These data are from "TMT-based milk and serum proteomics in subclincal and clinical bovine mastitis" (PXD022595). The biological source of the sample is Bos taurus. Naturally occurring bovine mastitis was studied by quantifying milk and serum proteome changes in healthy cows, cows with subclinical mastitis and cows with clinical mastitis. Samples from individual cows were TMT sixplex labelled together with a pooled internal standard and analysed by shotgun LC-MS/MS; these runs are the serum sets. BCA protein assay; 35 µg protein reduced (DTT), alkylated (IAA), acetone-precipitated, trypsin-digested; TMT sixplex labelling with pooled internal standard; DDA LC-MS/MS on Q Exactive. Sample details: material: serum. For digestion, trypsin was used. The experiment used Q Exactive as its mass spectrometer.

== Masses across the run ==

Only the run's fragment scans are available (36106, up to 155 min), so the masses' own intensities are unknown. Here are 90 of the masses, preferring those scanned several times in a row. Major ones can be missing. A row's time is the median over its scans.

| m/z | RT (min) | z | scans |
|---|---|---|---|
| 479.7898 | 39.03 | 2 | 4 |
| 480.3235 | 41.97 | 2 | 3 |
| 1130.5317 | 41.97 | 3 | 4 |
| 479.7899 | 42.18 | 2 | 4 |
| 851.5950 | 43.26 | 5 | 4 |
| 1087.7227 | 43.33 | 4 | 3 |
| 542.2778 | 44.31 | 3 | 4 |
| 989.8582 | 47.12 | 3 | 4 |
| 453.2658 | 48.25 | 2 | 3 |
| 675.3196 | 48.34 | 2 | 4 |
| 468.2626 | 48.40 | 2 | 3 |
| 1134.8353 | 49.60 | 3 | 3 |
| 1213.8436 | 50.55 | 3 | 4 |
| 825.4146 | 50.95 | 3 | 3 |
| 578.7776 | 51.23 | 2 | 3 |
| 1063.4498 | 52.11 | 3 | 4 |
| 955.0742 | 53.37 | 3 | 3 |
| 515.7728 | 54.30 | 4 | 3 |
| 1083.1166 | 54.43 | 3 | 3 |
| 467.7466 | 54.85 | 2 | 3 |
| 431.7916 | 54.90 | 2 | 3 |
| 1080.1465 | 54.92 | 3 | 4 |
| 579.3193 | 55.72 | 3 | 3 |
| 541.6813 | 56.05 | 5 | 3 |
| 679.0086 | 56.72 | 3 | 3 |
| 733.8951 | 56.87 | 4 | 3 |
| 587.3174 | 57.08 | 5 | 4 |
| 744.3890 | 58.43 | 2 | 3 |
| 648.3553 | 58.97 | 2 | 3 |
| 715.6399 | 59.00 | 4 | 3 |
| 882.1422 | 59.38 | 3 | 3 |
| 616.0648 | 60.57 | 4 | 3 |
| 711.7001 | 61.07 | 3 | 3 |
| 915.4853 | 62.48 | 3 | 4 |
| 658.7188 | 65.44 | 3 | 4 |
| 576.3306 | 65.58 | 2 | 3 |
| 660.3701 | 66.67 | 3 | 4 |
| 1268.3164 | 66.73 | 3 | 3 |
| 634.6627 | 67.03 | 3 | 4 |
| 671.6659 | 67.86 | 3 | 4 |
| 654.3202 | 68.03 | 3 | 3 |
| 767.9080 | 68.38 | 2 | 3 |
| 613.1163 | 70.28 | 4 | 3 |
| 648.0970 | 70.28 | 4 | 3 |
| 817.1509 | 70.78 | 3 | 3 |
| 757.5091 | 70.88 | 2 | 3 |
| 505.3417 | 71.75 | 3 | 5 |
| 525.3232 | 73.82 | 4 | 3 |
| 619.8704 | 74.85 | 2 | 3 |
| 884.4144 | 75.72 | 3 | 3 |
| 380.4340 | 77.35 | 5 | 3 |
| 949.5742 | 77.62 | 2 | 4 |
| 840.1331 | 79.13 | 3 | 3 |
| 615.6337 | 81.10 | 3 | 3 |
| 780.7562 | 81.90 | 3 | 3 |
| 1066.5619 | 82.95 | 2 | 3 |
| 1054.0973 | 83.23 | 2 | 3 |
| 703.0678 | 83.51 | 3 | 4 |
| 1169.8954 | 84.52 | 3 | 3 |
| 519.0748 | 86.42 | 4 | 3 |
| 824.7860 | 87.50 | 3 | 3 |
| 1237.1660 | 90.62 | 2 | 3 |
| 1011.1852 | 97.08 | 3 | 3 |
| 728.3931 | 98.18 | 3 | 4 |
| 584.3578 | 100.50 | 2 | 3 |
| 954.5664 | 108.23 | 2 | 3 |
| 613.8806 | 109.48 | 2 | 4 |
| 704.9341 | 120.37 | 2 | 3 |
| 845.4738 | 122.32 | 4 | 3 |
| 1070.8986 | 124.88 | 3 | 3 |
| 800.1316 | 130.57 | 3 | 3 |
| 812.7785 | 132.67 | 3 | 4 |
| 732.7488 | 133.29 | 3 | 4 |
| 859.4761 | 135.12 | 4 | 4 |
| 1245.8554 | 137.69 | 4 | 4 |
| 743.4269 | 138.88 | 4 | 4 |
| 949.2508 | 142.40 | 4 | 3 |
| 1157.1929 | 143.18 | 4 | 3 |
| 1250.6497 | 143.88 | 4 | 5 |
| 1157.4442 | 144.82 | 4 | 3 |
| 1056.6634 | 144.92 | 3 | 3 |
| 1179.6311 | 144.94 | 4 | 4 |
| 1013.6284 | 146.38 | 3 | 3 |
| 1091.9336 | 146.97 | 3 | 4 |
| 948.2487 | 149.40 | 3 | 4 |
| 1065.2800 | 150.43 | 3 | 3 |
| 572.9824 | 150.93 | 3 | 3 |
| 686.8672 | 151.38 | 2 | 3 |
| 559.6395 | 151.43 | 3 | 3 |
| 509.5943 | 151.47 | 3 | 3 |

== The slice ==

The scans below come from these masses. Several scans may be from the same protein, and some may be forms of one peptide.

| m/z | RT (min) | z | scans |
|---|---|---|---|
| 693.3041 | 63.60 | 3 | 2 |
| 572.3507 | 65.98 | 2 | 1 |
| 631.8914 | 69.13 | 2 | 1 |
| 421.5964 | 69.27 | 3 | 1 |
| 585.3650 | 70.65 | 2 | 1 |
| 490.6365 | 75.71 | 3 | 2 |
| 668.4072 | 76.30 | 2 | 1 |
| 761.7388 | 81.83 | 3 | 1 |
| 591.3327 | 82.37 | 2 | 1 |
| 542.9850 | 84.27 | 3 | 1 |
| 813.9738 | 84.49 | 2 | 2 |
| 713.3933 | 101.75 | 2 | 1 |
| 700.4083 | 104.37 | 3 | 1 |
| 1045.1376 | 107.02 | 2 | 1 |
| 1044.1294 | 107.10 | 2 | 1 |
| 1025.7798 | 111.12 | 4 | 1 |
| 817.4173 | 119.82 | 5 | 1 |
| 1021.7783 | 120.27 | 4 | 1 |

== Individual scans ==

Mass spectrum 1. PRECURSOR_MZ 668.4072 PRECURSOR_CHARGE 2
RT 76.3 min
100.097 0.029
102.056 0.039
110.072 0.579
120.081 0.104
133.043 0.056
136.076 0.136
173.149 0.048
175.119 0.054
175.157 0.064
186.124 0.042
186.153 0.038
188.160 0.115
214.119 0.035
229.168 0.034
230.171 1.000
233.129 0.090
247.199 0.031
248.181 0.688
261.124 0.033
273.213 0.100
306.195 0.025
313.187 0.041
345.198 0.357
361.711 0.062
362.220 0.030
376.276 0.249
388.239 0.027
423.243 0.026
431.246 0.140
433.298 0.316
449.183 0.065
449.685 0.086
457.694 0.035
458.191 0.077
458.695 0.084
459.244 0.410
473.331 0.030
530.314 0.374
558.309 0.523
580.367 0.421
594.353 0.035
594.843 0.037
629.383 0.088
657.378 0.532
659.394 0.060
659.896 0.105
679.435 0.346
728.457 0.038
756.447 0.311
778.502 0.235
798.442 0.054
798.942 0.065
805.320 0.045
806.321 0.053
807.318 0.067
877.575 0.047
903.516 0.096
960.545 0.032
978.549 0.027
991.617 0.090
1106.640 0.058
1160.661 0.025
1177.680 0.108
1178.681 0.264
Peaks accounted for:
- 376.276: y1 +K[TMT6plex]
- 433.298: y2 +G
- 580.367: y3 +F
- 679.435: y4 +V
- 778.502: y5 +V
- 877.575: y6 +V
- 991.617: y7 +N
- 345.198: b1 +[TMT6plex]-D
- 459.244: b2 +N
- 558.309: b3 +V
- 657.378: b4 +V
- 756.447: b5 +V
- 903.516: b6 +F
- 960.545: b7 +G
- 431.246: a2
- 530.314: a3
- 629.383: a4
- 728.457: a5
- 659.896: prec-NH3++
- 186.124: internal NV-CO
- 214.119: internal NV
- 313.187: internal NVV
- 120.081: imm(F)
- 230.171: intact tag
Best match: [TMT6plex]-DNVVVFGK[TMT6plex]
Estimated probability: 0.99
From: Complement C1q subcomponent subunit A (C1QA, Q5E9E3)

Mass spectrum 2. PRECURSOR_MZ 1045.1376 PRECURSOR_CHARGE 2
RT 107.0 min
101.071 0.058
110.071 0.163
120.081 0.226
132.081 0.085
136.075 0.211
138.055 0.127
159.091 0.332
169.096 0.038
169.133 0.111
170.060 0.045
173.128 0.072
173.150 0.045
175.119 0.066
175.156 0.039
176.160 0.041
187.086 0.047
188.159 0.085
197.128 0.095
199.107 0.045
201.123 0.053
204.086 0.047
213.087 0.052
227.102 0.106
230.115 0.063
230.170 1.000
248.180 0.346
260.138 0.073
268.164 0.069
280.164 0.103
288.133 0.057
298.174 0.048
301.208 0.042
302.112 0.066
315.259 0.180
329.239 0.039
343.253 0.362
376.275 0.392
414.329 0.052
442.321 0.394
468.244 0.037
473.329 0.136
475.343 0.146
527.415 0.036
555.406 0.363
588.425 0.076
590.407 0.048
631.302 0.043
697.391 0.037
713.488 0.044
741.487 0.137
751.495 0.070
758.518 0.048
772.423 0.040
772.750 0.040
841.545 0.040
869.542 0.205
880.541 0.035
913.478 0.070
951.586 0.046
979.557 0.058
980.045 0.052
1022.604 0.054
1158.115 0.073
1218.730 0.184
Peaks accounted for:
- 376.275: y1 +K[TMT6plex]
- 475.343: y2 +V
- 588.425: y3 +I
- 751.495: y4 +Y
- 880.541: y5 +E
- 1022.604: y7 +AA
- 1218.730: y9 +PV
- 343.253: b1 +[TMT6plex]-I
- 442.321: b2 +V
- 555.406: b3 +L
- 741.487: b4 +W
- 869.542: b5 +Q
- 315.259: a1
- 414.329: a2
- 527.415: a3
- 713.488: a4
- 841.545: a5
- 169.133: internal PV-CO
- 197.128: internal PV
- 268.164: internal PVA
- 468.244: internal PVAAE
- 631.302: internal PVAAEY
- 101.071: imm(Q)
- 136.075: imm(Y)
- 159.091: imm(W)
- 230.170: intact tag
Best match: [TMT6plex]-IVLWQPVAAEYIVK[TMT6plex] selected as M+2
Estimated probability: 0.99
From: Carboxypeptidase B2 (CPB2, Q2KIG3)

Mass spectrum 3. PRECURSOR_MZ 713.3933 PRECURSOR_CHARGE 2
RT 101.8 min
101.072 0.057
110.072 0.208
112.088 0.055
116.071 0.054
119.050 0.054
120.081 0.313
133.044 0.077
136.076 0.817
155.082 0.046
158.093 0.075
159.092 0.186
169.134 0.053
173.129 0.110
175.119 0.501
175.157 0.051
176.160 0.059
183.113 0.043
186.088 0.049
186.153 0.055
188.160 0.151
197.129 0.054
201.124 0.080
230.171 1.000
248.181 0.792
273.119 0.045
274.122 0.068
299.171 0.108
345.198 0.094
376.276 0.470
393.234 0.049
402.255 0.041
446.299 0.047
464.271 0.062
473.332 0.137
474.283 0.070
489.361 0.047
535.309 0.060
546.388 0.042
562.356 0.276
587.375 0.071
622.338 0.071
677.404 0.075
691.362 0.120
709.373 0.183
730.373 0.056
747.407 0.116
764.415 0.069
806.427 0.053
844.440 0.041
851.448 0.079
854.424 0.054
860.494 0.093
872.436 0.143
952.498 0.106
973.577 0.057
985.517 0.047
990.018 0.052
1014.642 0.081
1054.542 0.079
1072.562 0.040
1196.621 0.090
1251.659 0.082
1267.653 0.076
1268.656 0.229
Peaks accounted for:
- 175.119: y1 +R
- 952.498: y7
- 587.375: b3 +[TMT6plex]-PFL
- 747.407: b4 +C[Carbamidomethyl]
- 860.494: b5 +I
- 973.577: b6 +L
- 1251.659: b8 +YD
- 158.093: y1-NH3
- 273.119: y2-NH3
- 446.299: a2
- 112.088: imm(R-NH3)
- 120.081: imm(F)
- 133.044: imm(C(cam))
- 136.076: imm(Y)
- 230.171: intact tag
Best match: [TMT6plex]-PFLC[Carbamidomethyl]ILYDR
Estimated probability: 0.99
From: Alpha-1-antiproteinase (SERPINA1, P34955)

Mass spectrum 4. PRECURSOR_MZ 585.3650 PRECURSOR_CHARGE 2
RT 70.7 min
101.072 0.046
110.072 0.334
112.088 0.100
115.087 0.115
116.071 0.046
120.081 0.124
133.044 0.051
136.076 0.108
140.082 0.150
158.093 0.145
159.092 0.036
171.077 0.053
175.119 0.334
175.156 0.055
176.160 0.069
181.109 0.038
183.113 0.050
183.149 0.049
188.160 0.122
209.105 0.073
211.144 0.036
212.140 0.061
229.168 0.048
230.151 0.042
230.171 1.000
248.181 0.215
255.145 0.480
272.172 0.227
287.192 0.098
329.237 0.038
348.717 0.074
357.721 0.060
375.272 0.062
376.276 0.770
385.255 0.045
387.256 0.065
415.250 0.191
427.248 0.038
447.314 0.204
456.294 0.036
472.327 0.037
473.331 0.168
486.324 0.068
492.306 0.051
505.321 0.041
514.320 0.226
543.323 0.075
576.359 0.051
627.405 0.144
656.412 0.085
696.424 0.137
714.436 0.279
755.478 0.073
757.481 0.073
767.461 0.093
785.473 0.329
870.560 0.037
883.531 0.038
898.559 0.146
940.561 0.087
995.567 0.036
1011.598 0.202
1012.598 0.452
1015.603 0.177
Peaks accounted for:
- 175.119: y1 +R
- 272.172: y2 +P
- 385.255: y3 +L
- 456.294: y4 +A
- 543.323: y5 +S
- 656.412: y6 +L
- 755.478: y7 +V
- 883.531: y8 +Q
- 287.192: b1 +[TMT6plex]-G
- 415.250: b2 +Q
- 514.320: b3 +V
- 627.405: b4 +L
- 714.436: b5 +S
- 785.473: b6 +A
- 898.559: b7 +L
- 158.093: y1-NH3
- 255.145: y2-NH3
- 696.424: b5-H2O
- 767.461: b6-H2O
- 387.256: a2
- 486.324: a3
- 757.481: a6
- 870.560: a7
- 576.359: prec-H2O++
- 101.072: imm(Q)
- 112.088: imm(R-NH3)
- 230.171: intact tag
Best match: [TMT6plex]-GQVLSALPR
Estimated probability: 0.99
From: Carboxypeptidase B2 (CPB2, Q2KIG3)

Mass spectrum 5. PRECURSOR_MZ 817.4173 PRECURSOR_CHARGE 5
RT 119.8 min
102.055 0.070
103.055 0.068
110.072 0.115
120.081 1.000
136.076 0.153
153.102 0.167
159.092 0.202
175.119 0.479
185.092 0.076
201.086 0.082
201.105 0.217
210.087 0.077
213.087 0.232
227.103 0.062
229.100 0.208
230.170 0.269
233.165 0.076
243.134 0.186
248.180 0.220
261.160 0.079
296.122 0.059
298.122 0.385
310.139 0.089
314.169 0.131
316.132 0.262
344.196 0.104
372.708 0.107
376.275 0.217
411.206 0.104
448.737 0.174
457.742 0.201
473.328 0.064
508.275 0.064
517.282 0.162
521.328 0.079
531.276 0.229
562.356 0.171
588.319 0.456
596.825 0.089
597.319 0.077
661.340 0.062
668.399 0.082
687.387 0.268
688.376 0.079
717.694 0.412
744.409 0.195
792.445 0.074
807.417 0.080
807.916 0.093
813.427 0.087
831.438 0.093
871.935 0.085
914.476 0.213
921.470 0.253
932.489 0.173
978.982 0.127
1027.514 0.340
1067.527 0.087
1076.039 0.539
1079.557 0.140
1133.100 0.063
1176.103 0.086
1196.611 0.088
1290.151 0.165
Peaks accounted for: no assignments
Best match: not identified

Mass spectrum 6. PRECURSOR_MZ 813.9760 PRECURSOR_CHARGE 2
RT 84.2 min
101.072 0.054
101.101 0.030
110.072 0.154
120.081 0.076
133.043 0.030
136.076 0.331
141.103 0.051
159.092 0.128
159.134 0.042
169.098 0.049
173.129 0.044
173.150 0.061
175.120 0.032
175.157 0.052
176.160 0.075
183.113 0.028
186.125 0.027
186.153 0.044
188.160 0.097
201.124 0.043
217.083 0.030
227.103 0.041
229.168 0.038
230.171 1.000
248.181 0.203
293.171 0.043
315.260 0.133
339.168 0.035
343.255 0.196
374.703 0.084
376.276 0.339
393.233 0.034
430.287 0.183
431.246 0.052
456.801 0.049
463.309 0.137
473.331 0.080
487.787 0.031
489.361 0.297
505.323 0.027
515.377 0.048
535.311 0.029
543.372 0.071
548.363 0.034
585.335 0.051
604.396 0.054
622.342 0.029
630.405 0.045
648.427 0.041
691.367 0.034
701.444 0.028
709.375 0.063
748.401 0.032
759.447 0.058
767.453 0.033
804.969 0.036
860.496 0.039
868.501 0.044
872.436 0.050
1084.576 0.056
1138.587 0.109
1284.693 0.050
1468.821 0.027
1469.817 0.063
Peaks accounted for:
- 376.276: y1 +K[TMT6plex]
- 489.361: y2 +L
- 767.453: y4 +YD
- 868.501: y5 +T
- 1084.576: y7 +SE
- 1284.693: y9 +SI
- 343.255: b1 +[TMT6plex]-L
- 430.287: b2 +S
- 543.372: b3 +I
- 630.405: b4 +S
- 759.447: b5 +E
- 860.496: b6 +T
- 1138.587: b8 +YD
- 315.260: a1
- 515.377: a3
- 804.969: prec-H2O++
- 136.076: imm(Y)
- 230.171: intact tag
Best match: [TMT6plex]-LSISETYDLK[TMT6plex]
Estimated probability: 0.99
From: Alpha-1-antiproteinase (SERPINA1, P34955)

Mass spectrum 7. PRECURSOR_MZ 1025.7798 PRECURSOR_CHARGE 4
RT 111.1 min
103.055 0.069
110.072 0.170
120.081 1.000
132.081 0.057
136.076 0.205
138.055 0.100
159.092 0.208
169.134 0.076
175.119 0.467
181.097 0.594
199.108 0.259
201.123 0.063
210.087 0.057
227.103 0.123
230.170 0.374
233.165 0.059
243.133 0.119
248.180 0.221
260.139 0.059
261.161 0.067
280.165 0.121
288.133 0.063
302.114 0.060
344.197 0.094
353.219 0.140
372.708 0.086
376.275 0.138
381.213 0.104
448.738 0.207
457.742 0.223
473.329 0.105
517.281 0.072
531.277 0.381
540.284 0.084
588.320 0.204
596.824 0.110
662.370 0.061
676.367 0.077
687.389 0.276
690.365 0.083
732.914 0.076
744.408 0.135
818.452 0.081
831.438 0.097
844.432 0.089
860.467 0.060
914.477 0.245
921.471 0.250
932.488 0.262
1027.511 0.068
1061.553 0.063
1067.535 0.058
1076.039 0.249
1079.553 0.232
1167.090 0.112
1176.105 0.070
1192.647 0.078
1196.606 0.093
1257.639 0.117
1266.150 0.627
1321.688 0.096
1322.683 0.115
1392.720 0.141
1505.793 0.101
Peaks accounted for:
- 175.119: y1 +R
- 1196.606: y9
- 921.471: y14++
- 1027.511: y16++ +PD
- 1076.039: y17++ +P
- 1176.105: y19++ +SL
- 517.281: b3 +[TMT6plex]-GTE
- 588.320: b4 +A
- 687.389: b5 +V
- 744.408: b6 +G
- 831.438: b7 +S
- 932.488: b8 +T
- 1079.553: b9 +F
- 1192.647: b10 +L
- 1321.688: b11 +E
- 1392.720: b12 +A
- 1505.793: b13 +I
- 1067.535: y17-NH3++
- 1167.090: y19-H2O++
- 914.477: b8-H2O
- 1061.553: b9-H2O
- 201.123: internal SL
- 233.165: internal FL-CO
- 243.133: internal LE
- 261.161: internal FL
- 120.081: imm(F)
- 136.076: imm(Y)
- 230.170: intact tag
- 1322.683: b11 iso1
Best match: [TMT6plex]-GTEAVGSTFLEAIPM[Oxidation]SLPPDVEFNRPFLC[Carbamidomethyl]ILYDR
Estimated probability: 0.98
From: Alpha-1-antiproteinase (SERPINA1, P34955)

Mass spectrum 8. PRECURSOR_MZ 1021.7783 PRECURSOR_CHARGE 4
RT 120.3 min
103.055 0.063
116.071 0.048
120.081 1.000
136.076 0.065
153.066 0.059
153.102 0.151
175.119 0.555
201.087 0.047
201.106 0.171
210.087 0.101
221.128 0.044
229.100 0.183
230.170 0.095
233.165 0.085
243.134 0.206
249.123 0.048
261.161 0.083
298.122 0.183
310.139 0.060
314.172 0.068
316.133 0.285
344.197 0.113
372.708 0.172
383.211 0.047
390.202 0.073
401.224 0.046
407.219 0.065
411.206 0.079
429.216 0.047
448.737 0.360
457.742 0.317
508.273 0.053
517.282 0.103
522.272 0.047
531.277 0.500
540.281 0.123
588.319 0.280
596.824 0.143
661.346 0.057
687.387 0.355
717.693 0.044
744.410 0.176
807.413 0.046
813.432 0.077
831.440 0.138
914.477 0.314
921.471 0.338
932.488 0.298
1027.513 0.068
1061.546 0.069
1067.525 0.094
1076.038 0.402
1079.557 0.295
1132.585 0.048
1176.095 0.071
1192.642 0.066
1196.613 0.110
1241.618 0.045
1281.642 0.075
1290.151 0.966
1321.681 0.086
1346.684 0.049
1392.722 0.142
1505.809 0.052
Against scan 7, the neutral mass is about 16.01 Da lighter. Recurring here: that scan's b12, b13, y1, y9, y14++, y16++, y17++ and y19++.
Peaks accounted for:
- 175.119: y1 +R
- 1196.613: y9
- 807.413: y12++ +FNR
- 921.471: y14++ +VE
- 1027.513: y16++ +PD
- 1076.038: y17++ +P
- 717.693: y17+++
- 1132.585: y18++ +L
- 1176.095: y19++ +S
- 1241.618: y20++ +M
- 1290.151: y21++ +P
- 1346.684: y22++ +I
- 517.282: b3 +[TMT6plex]-GTE
- 588.319: b4 +A
- 687.387: b5 +V
- 744.410: b6 +G
- 831.440: b7 +S
- 932.488: b8 +T
- 1079.557: b9 +F
- 1192.642: b10 +L
- 1321.681: b11 +E
- 1392.722: b12 +A
- 1505.809: b13 +I
- 411.206: y6-H2O++
- 1067.525: y17-NH3++
- 813.432: b7-H2O
- 914.477: b8-H2O
- 1061.546: b9-H2O
- 201.087: internal EA
- 201.106: internal PM-CO
- 221.128: internal TF-CO
- 229.100: internal PM
- 233.165: internal FL-CO
- 243.134: internal LE
- 249.123: internal TF
- 261.161: internal FL
- 298.122: internal PMS-H2O
- 310.139: internal PPD
- 314.172: internal LEA
- 316.133: internal PMS
- 390.202: internal FLE
- 429.216: internal IPMS
- 120.081: imm(F)
- 136.076: imm(Y)
- 230.170: intact tag
Best match: [TMT6plex]-GTEAVGSTFLEAIPMSLPPDVEFNRPFLC[Carbamidomethyl]ILYDR
Estimated probability: 0.99
From: Alpha-1-antiproteinase (SERPINA1, P34955)

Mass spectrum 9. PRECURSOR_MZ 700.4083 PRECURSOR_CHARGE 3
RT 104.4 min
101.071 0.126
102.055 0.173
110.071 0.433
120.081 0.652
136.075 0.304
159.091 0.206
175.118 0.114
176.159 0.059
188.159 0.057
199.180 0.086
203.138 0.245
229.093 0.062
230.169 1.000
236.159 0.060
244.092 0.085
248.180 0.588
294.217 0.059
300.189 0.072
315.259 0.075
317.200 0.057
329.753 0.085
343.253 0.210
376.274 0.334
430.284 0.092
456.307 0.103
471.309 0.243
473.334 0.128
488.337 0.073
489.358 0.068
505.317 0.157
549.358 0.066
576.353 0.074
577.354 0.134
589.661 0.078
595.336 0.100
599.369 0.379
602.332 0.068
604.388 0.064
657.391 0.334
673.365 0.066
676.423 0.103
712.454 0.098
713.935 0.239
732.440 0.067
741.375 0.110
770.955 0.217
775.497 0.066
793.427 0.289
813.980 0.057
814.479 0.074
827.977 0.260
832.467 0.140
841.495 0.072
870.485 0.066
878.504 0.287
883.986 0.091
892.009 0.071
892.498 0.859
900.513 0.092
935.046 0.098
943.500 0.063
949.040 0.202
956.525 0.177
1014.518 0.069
Peaks accounted for:
- 203.138: y2 +LA
- 343.253: b1 +[TMT6plex]-L
- 471.309: b2 +Q
- 599.369: b3 +Q
- 712.454: b4 +L
- 841.495: b5 +E
- 956.525: b6 +D
- 657.391: b7++ +K[TMT6plex]
- 713.935: b8++ +L
- 770.955: b9++ +N
- 827.977: b10++ +N
- 892.498: b11++ +E
- 949.040: b12++ +L
- 883.986: b11-NH3++
- 315.259: a1
- 602.332: internal EDK[TMT6plex]
- 101.071: imm(Q)
- 102.055: imm(E)
- 230.169: intact tag
Best match: [TMT6plex]-LQQLEDK[TMT6plex]LNNELLA
Estimated probability: 0.99
From: Alpha-1-antiproteinase (SERPINA1, P34955)

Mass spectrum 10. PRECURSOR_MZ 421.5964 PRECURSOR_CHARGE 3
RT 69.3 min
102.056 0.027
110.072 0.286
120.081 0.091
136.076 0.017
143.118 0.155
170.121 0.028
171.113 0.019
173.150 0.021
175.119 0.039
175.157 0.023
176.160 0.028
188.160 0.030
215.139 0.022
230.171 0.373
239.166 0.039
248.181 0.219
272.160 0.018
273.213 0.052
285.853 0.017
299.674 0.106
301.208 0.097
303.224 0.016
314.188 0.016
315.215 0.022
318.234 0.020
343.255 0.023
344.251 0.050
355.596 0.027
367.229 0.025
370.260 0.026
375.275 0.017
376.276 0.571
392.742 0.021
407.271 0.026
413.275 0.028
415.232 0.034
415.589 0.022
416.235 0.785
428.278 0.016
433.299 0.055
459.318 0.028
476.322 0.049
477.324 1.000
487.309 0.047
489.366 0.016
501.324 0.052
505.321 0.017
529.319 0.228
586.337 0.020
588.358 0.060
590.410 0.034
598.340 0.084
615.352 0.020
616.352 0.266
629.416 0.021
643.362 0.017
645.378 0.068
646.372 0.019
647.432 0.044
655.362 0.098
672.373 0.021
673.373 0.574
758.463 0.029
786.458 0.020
Peaks accounted for:
- 376.276: y1 +K[TMT6plex]
- 477.324: y2 +T
- 239.166: y2++
- 590.410: y3 +I
- 647.432: y4 +G
- 301.208: b1 +[TMT6plex]-A
- 416.235: b2 +D
- 529.319: b3 +L
- 616.352: b4 +S
- 673.373: b5 +G
- 786.458: b6 +I
- 459.318: y2-H2O
- 629.416: y4-H2O
- 315.215: y4-H2O++
- 598.340: b4-H2O
- 655.362: b5-H2O
- 273.213: a1
- 501.324: a3
- 588.358: a4
- 645.378: a5
- 758.463: a6
- 415.589: prec-H2O+++
- 143.118: internal GI-CO
- 171.113: internal GI
- 215.139: internal IT
- 272.160: internal GIT
- 230.171: intact tag
Best match: [TMT6plex]-ADLSGITK[TMT6plex]
Estimated probability: 0.99
From: Alpha-1-antiproteinase (SERPINA1, P34955)

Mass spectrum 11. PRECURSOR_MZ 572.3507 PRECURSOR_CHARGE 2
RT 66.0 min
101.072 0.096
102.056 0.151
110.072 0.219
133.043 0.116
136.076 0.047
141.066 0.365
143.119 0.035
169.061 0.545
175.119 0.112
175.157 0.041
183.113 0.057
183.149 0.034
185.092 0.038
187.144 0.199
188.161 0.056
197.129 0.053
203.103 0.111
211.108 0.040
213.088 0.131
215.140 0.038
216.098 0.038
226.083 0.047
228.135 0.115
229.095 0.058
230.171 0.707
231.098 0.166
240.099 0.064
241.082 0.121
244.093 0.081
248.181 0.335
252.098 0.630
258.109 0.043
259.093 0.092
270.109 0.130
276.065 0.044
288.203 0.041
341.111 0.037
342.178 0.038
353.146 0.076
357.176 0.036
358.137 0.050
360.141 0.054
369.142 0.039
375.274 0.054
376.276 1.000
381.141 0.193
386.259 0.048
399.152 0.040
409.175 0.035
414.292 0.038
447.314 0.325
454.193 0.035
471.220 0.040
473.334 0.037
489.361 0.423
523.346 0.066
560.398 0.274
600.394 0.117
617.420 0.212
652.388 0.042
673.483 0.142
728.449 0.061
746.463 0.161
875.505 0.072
Peaks accounted for:
- 376.276: y1 +K[TMT6plex]
- 447.314: y2 +A
- 560.398: y3 +L
- 673.483: y4 +L
- 228.135: b2 +LN
- 342.178: b3 +N
- 471.220: b4 +E
- 211.108: b2-NH3
- 454.193: b4-NH3
- 357.176: internal NEL
- 358.137: internal NNE
- 102.056: imm(E)
- 230.171: intact tag
Best match: LNNELLAK[TMT6plex]
Estimated probability: 0.99
From: Alpha-1-antiproteinase (SERPINA1, P34955)

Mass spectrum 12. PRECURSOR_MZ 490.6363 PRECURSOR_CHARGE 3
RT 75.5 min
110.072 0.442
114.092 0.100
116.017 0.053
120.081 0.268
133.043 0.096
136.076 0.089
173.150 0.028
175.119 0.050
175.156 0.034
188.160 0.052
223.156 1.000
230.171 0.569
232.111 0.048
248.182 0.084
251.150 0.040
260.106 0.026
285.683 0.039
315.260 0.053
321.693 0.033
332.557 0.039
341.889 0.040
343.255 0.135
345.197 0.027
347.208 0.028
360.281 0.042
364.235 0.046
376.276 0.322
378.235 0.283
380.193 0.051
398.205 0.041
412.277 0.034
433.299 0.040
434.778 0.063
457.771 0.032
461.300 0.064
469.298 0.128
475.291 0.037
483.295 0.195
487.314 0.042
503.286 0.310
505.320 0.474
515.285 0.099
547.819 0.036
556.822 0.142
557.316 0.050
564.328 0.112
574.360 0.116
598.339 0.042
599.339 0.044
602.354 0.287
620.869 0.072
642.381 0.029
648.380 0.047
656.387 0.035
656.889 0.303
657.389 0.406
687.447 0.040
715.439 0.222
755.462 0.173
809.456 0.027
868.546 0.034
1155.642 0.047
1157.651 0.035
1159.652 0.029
Peaks accounted for:
- 376.276: y1 +K[TMT6plex]
- 505.320: y2 +E
- 642.381: y3 +H
- 321.693: y3++
- 755.462: y4 +L
- 378.235: y4++
- 556.822: y7++ +NRS
- 715.439: b4
- 483.295: b6++ +LH
- 547.819: b7++ +E
- 487.314: y2-H2O
- 687.447: a4
- 380.193: internal LHE
- 110.072: imm(H)
- 230.171: intact tag
Best match: K[TMT6plex]NRSLHEK[TMT6plex]
Estimated probability: 0.40
Close rivals: [TMT6plex]-KNRSLHEK[TMT6plex] (prob. 0.20); anything else (prob. 0.40)
The site of the modification is ambiguous.
From: Carboxypeptidase B2 (CPB2, Q2KIG3), if the peptide is right

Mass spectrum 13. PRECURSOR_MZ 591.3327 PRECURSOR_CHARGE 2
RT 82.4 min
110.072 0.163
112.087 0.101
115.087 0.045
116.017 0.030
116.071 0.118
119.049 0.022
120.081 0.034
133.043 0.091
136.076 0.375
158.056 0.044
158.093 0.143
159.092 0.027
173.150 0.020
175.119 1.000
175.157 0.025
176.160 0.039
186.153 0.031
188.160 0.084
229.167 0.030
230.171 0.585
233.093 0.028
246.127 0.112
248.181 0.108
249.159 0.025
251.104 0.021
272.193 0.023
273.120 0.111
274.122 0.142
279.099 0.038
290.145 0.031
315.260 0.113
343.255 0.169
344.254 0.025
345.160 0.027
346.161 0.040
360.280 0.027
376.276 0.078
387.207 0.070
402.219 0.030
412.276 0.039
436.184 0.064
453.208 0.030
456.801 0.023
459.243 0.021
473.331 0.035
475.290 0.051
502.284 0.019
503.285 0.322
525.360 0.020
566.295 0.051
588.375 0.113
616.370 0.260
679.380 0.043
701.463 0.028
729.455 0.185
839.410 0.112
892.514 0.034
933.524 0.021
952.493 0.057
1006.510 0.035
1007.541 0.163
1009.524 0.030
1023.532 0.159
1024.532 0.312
Relative to scan 3, this peptide measures about 244.12 Da lighter. Shared peaks include that scan's y1. Shifted by that mass: that scan's b3 to 343.255 (b1 here), b4 to 503.285 (b2 here), b5 to 616.370 (b3 here), b6 to 729.455 (b4 here), b8 to 1007.541 (b6 here).
Peaks accounted for:
- 175.119: y1 +R
- 290.145: y2 +D
- 453.208: y3 +Y
- 566.295: y4 +L
- 679.380: y5 +I
- 839.410: y6 +C[Carbamidomethyl]
- 343.255: b1 +[TMT6plex]-L
- 503.285: b2 +C[Carbamidomethyl]
- 616.370: b3 +I
- 729.455: b4 +L
- 892.514: b5 +Y
- 1007.541: b6 +D
- 158.093: y1-NH3
- 273.120: y2-NH3
- 436.184: y3-NH3
- 315.260: a1
- 475.290: a2
- 588.375: a3
- 701.463: a4
- 246.127: internal C[Carbamidomethyl]I-CO
- 251.104: internal YD-CO
- 274.122: internal C[Carbamidomethyl]I
- 279.099: internal YD
- 387.207: internal C[Carbamidomethyl]IL
- 112.087: imm(R-NH3)
- 133.043: imm(C(cam))
- 136.076: imm(Y)
- 230.171: intact tag
Best match: [TMT6plex]-LC[Carbamidomethyl]ILYDR
Estimated probability: 0.99
From: Alpha-1-antiproteinase (SERPINA1, P34955)

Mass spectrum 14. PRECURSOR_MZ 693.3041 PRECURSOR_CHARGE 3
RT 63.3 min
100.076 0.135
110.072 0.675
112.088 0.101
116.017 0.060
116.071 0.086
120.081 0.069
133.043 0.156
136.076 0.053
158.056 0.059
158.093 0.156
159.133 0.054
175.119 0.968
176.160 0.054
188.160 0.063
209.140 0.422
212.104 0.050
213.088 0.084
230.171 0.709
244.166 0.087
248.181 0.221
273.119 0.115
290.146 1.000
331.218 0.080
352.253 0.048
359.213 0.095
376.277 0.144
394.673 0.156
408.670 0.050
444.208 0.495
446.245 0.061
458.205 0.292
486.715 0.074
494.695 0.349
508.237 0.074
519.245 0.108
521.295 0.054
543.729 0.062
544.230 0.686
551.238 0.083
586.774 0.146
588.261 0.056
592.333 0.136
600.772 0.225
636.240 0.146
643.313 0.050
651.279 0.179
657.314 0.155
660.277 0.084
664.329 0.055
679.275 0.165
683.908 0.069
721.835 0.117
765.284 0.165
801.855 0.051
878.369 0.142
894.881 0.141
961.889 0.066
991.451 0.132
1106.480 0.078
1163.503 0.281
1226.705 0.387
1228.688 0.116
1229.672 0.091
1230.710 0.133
Peaks accounted for:
- 175.119: y1 +R
- 290.146: y2 +D
- 636.240: y5 +C[Carbamidomethyl]AD
- 765.284: y6 +E
- 878.369: y7 +L
- 991.451: y8 +L
- 1106.480: y9 +D
- 359.213: b1 +[TMT6plex]-E
- 519.245: b2 +C[Carbamidomethyl]
- 679.275: b3 +C[Carbamidomethyl]
- 408.670: b4++ +H
- 486.715: b5++ +R
- 544.230: b6++ +D
- 600.772: b7++ +L
- 657.314: b8++ +L
- 721.835: b9++ +E
- 801.855: b10++ +C[Carbamidomethyl]
- 894.881: b12++ +AD
- 158.093: y1-NH3
- 273.119: y2-NH3
- 458.205: y4-H2O
- 331.218: a1
- 651.279: a3
- 110.072: imm(H)
- 112.088: imm(R-NH3)
- 133.043: imm(C(cam))
- 230.171: intact tag
Best match: [TMT6plex]-EC[Carbamidomethyl]C[Carbamidomethyl]HRDLLEC[Carbamidomethyl]ADDR
Estimated probability: 0.75
Close rivals: anything else (prob. 0.25)

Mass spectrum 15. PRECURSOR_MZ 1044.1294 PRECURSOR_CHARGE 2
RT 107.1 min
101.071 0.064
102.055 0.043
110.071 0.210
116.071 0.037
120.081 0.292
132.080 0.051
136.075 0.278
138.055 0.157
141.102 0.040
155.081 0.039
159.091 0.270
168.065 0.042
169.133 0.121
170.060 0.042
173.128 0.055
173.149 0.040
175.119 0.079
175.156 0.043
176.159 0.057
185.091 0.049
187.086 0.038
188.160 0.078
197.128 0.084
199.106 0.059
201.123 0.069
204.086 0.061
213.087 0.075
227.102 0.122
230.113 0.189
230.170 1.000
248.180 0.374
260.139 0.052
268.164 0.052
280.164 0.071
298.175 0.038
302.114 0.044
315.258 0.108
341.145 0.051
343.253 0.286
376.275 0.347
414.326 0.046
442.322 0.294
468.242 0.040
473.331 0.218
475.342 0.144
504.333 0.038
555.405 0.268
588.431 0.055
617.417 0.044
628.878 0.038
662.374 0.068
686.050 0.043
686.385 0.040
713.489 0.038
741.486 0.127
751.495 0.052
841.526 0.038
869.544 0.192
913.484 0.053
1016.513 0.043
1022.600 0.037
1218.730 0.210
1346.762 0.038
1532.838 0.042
Peaks accounted for:
- 376.275: y1 +K[TMT6plex]
- 475.342: y2 +V
- 588.431: y3 +I
- 751.495: y4 +Y
- 1022.600: y7 +AAE
- 1218.730: y9 +PV
- 343.253: b1 +[TMT6plex]-I
- 442.322: b2 +V
- 555.405: b3 +L
- 741.486: b4 +W
- 869.544: b5 +Q
- 315.258: a1
- 414.326: a2
- 713.489: a4
- 268.164: internal PVA
- 468.242: internal PVAAE
- 101.071: imm(Q)
- 102.055: imm(E)
- 136.075: imm(Y)
- 159.091: imm(W)
- 230.170: intact tag
Best match: [TMT6plex]-IVLWQPVAAEYIVK[TMT6plex]
Estimated probability: 0.90
From: Carboxypeptidase B2 (CPB2, Q2KIG3)

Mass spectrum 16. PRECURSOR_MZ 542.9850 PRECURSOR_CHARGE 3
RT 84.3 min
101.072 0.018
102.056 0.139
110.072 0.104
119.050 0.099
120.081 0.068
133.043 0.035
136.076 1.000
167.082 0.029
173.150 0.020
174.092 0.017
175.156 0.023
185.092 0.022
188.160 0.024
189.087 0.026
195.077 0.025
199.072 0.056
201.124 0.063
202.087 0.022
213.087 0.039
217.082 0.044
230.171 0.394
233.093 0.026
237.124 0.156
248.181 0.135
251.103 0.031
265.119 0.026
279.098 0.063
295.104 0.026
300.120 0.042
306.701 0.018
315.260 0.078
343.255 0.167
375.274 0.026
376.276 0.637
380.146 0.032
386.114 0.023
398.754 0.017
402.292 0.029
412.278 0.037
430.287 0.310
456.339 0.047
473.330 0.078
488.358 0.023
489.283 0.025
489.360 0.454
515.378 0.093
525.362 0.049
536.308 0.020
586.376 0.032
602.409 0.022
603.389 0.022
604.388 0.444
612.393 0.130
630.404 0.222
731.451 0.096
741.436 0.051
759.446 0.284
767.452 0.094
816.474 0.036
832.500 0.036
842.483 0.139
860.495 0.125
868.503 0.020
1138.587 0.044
The same neutral mass as scan 6, at another charge and at about the same time. The peaks in common include scan 6's b4, b5, b6, b8, y1, y2, y4 and y5.
Peaks accounted for:
- 376.276: y1 +K[TMT6plex]
- 489.360: y2 +L
- 604.388: y3 +D
- 767.452: y4 +Y
- 868.503: y5 +T
- 343.255: b1 +[TMT6plex]-L
- 430.287: b2 +S
- 630.404: b4 +IS
- 759.446: b5 +E
- 860.495: b6 +T
- 1138.587: b8 +YD
- 586.376: y3-H2O
- 412.278: b2-H2O
- 525.362: b3-H2O
- 612.393: b4-H2O
- 741.436: b5-H2O
- 842.483: b6-H2O
- 315.260: a1
- 402.292: a2
- 515.378: a3
- 602.409: a4
- 731.451: a5
- 832.500: a6
- 189.087: internal SE-CO
- 199.072: internal SE-H2O
- 201.124: internal SI
- 217.082: internal SE
- 237.124: internal TY-CO
- 251.103: internal YD-CO
- 265.119: internal TY
- 279.098: internal YD
- 380.146: internal TYD
- 102.056: imm(E)
- 136.076: imm(Y)
- 230.171: intact tag
Best match: [TMT6plex]-LSISETYDLK[TMT6plex]
Estimated probability: 0.99
From: Alpha-1-antiproteinase (SERPINA1, P34955)

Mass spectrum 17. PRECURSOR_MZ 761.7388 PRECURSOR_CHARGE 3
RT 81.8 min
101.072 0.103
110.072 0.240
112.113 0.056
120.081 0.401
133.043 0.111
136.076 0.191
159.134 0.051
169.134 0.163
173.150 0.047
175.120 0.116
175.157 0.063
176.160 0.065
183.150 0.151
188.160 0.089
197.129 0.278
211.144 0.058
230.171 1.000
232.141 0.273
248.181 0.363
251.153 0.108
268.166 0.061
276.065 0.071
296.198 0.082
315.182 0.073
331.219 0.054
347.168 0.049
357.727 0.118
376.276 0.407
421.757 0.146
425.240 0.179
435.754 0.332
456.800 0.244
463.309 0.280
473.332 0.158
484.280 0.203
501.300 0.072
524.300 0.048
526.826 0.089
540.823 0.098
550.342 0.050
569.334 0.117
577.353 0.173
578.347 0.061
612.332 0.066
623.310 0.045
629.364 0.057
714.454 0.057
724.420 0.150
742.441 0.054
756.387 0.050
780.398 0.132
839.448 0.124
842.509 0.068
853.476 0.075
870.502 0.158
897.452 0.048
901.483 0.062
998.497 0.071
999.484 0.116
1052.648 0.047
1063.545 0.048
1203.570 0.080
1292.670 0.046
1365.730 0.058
Peaks accounted for:
- 376.276: y1 +K[TMT6plex]
- 463.309: y2 +S
- 577.353: y3 +N
- 724.420: y4 +F
- 839.448: y5 +D
- 999.484: y6 +C[Carbamidomethyl]
- 1203.570: y8 +GF
- 501.300: b2 +[TMT6plex]-RD
- 251.153: b2++
- 629.364: b3 +Q
- 315.182: b3++
- 742.441: b4 +I
- 870.502: b5 +Q
- 435.754: b5++
- 484.280: b6++ +P
- 540.823: b7++ +L
- 569.334: b8++ +G
- 780.398: b11++ +FC[Carbamidomethyl]D
- 612.332: b3-NH3
- 853.476: b5-NH3
- 842.509: a5
- 268.166: internal PLG
- 101.072: imm(Q)
- 120.081: imm(F)
- 133.043: imm(C(cam))
- 230.171: intact tag
Best match: [TMT6plex]-RDQIQPLGFC[Carbamidomethyl]DFNSK[TMT6plex]
Estimated probability: 0.99
From: Complement C1q subcomponent subunit A (C1QA, Q5E9E3)

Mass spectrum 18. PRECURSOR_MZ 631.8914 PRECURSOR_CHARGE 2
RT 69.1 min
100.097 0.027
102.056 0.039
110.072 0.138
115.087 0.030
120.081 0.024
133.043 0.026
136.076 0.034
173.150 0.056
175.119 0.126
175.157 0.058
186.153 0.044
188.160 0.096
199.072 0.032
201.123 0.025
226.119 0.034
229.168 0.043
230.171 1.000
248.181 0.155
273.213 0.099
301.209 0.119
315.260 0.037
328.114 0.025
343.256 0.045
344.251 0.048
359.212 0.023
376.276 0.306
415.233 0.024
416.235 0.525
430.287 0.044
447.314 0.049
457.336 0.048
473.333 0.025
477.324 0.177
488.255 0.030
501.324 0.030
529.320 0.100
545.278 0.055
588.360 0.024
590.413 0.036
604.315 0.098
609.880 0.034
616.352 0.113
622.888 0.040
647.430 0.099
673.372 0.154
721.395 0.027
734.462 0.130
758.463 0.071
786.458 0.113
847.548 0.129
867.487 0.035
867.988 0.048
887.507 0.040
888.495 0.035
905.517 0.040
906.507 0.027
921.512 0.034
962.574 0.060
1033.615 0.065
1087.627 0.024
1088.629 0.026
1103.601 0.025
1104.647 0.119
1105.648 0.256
The same neutral mass as scan 10, at another charge and at about the same time. Recurring here: scan 10's b3, b4, b5, b6, y1, y2, y3 and y4.
Peaks accounted for:
- 376.276: y1 +K[TMT6plex]
- 477.324: y2 +T
- 590.413: y3 +I
- 647.430: y4 +G
- 734.462: y5 +S
- 847.548: y6 +L
- 962.574: y7 +D
- 301.209: b1 +[TMT6plex]-A
- 416.235: b2 +D
- 529.320: b3 +L
- 616.352: b4 +S
- 673.372: b5 +G
- 786.458: b6 +I
- 887.507: b7 +T
- 273.213: a1
- 501.324: a3
- 588.360: a4
- 758.463: a6
- 622.888: prec-H2O++
- 230.171: intact tag
Best match: [TMT6plex]-ADLSGITK[TMT6plex]
Estimated probability: 0.99
From: Alpha-1-antiproteinase (SERPINA1, P34955)

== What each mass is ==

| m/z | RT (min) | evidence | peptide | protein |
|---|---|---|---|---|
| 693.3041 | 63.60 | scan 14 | [TMT6plex]-EC[Carbamidomethyl]C[Carbamidomethyl]HRDLLEC[Carbamidomethyl]ADDR (uncertain) | - |
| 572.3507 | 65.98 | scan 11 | LNNELLAK[TMT6plex] | SERPINA1 |
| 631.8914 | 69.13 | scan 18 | [TMT6plex]-ADLSGITK[TMT6plex] | SERPINA1 |
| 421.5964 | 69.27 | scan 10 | [TMT6plex]-ADLSGITK[TMT6plex] | SERPINA1 |
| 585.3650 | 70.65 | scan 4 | [TMT6plex]-GQVLSALPR | CPB2 |
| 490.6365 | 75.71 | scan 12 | K[TMT6plex]NRSLHEK[TMT6plex] (only a guess) | CPB2, if the peptide is right |
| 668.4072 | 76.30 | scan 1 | [TMT6plex]-DNVVVFGK[TMT6plex] | C1QA |
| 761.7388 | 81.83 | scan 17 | [TMT6plex]-RDQIQPLGFC[Carbamidomethyl]DFNSK[TMT6plex] | C1QA |
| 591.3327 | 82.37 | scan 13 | [TMT6plex]-LC[Carbamidomethyl]ILYDR | SERPINA1 |
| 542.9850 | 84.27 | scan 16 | [TMT6plex]-LSISETYDLK[TMT6plex] | SERPINA1 |
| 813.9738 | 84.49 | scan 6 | [TMT6plex]-LSISETYDLK[TMT6plex] | SERPINA1 |
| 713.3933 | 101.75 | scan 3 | [TMT6plex]-PFLC[Carbamidomethyl]ILYDR | SERPINA1 |
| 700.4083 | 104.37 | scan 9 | [TMT6plex]-LQQLEDK[TMT6plex]LNNELLA | SERPINA1 |
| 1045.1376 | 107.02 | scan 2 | [TMT6plex]-IVLWQPVAAEYIVK[TMT6plex] selected as M+2 | CPB2 |
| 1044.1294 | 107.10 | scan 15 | [TMT6plex]-IVLWQPVAAEYIVK[TMT6plex] | CPB2 |
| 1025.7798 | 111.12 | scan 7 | [TMT6plex]-GTEAVGSTFLEAIPM[Oxidation]SLPPDVEFNRPFLC[Carbamidomethyl]ILYDR | SERPINA1 |
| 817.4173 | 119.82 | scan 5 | no label | - |
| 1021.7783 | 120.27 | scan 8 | [TMT6plex]-GTEAVGSTFLEAIPMSLPPDVEFNRPFLC[Carbamidomethyl]ILYDR | SERPINA1 |

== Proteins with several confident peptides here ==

- Scans 1 and 17: 2 peptides of Complement C1q subcomponent subunit A (C1QA, Q5E9E3). These scans cover residues 128-135 and 180-194 of its 244 residues.
- Scans 2, 4 and 15: 2 peptides of Carboxypeptidase B2 (CPB2, Q2KIG3). These scans cover residues 26-34 and 51-64 of its 423 residues. Scan 12 may belong here too.
- Scans 3, 6, 7, 8, 9, 10, 11, 13, 16 and 18: 7 peptides of Alpha-1-antiproteinase (SERPINA1, P34955). These scans cover residues 282-296, 313-322, 338-345 and 366-399 of its 416 residues.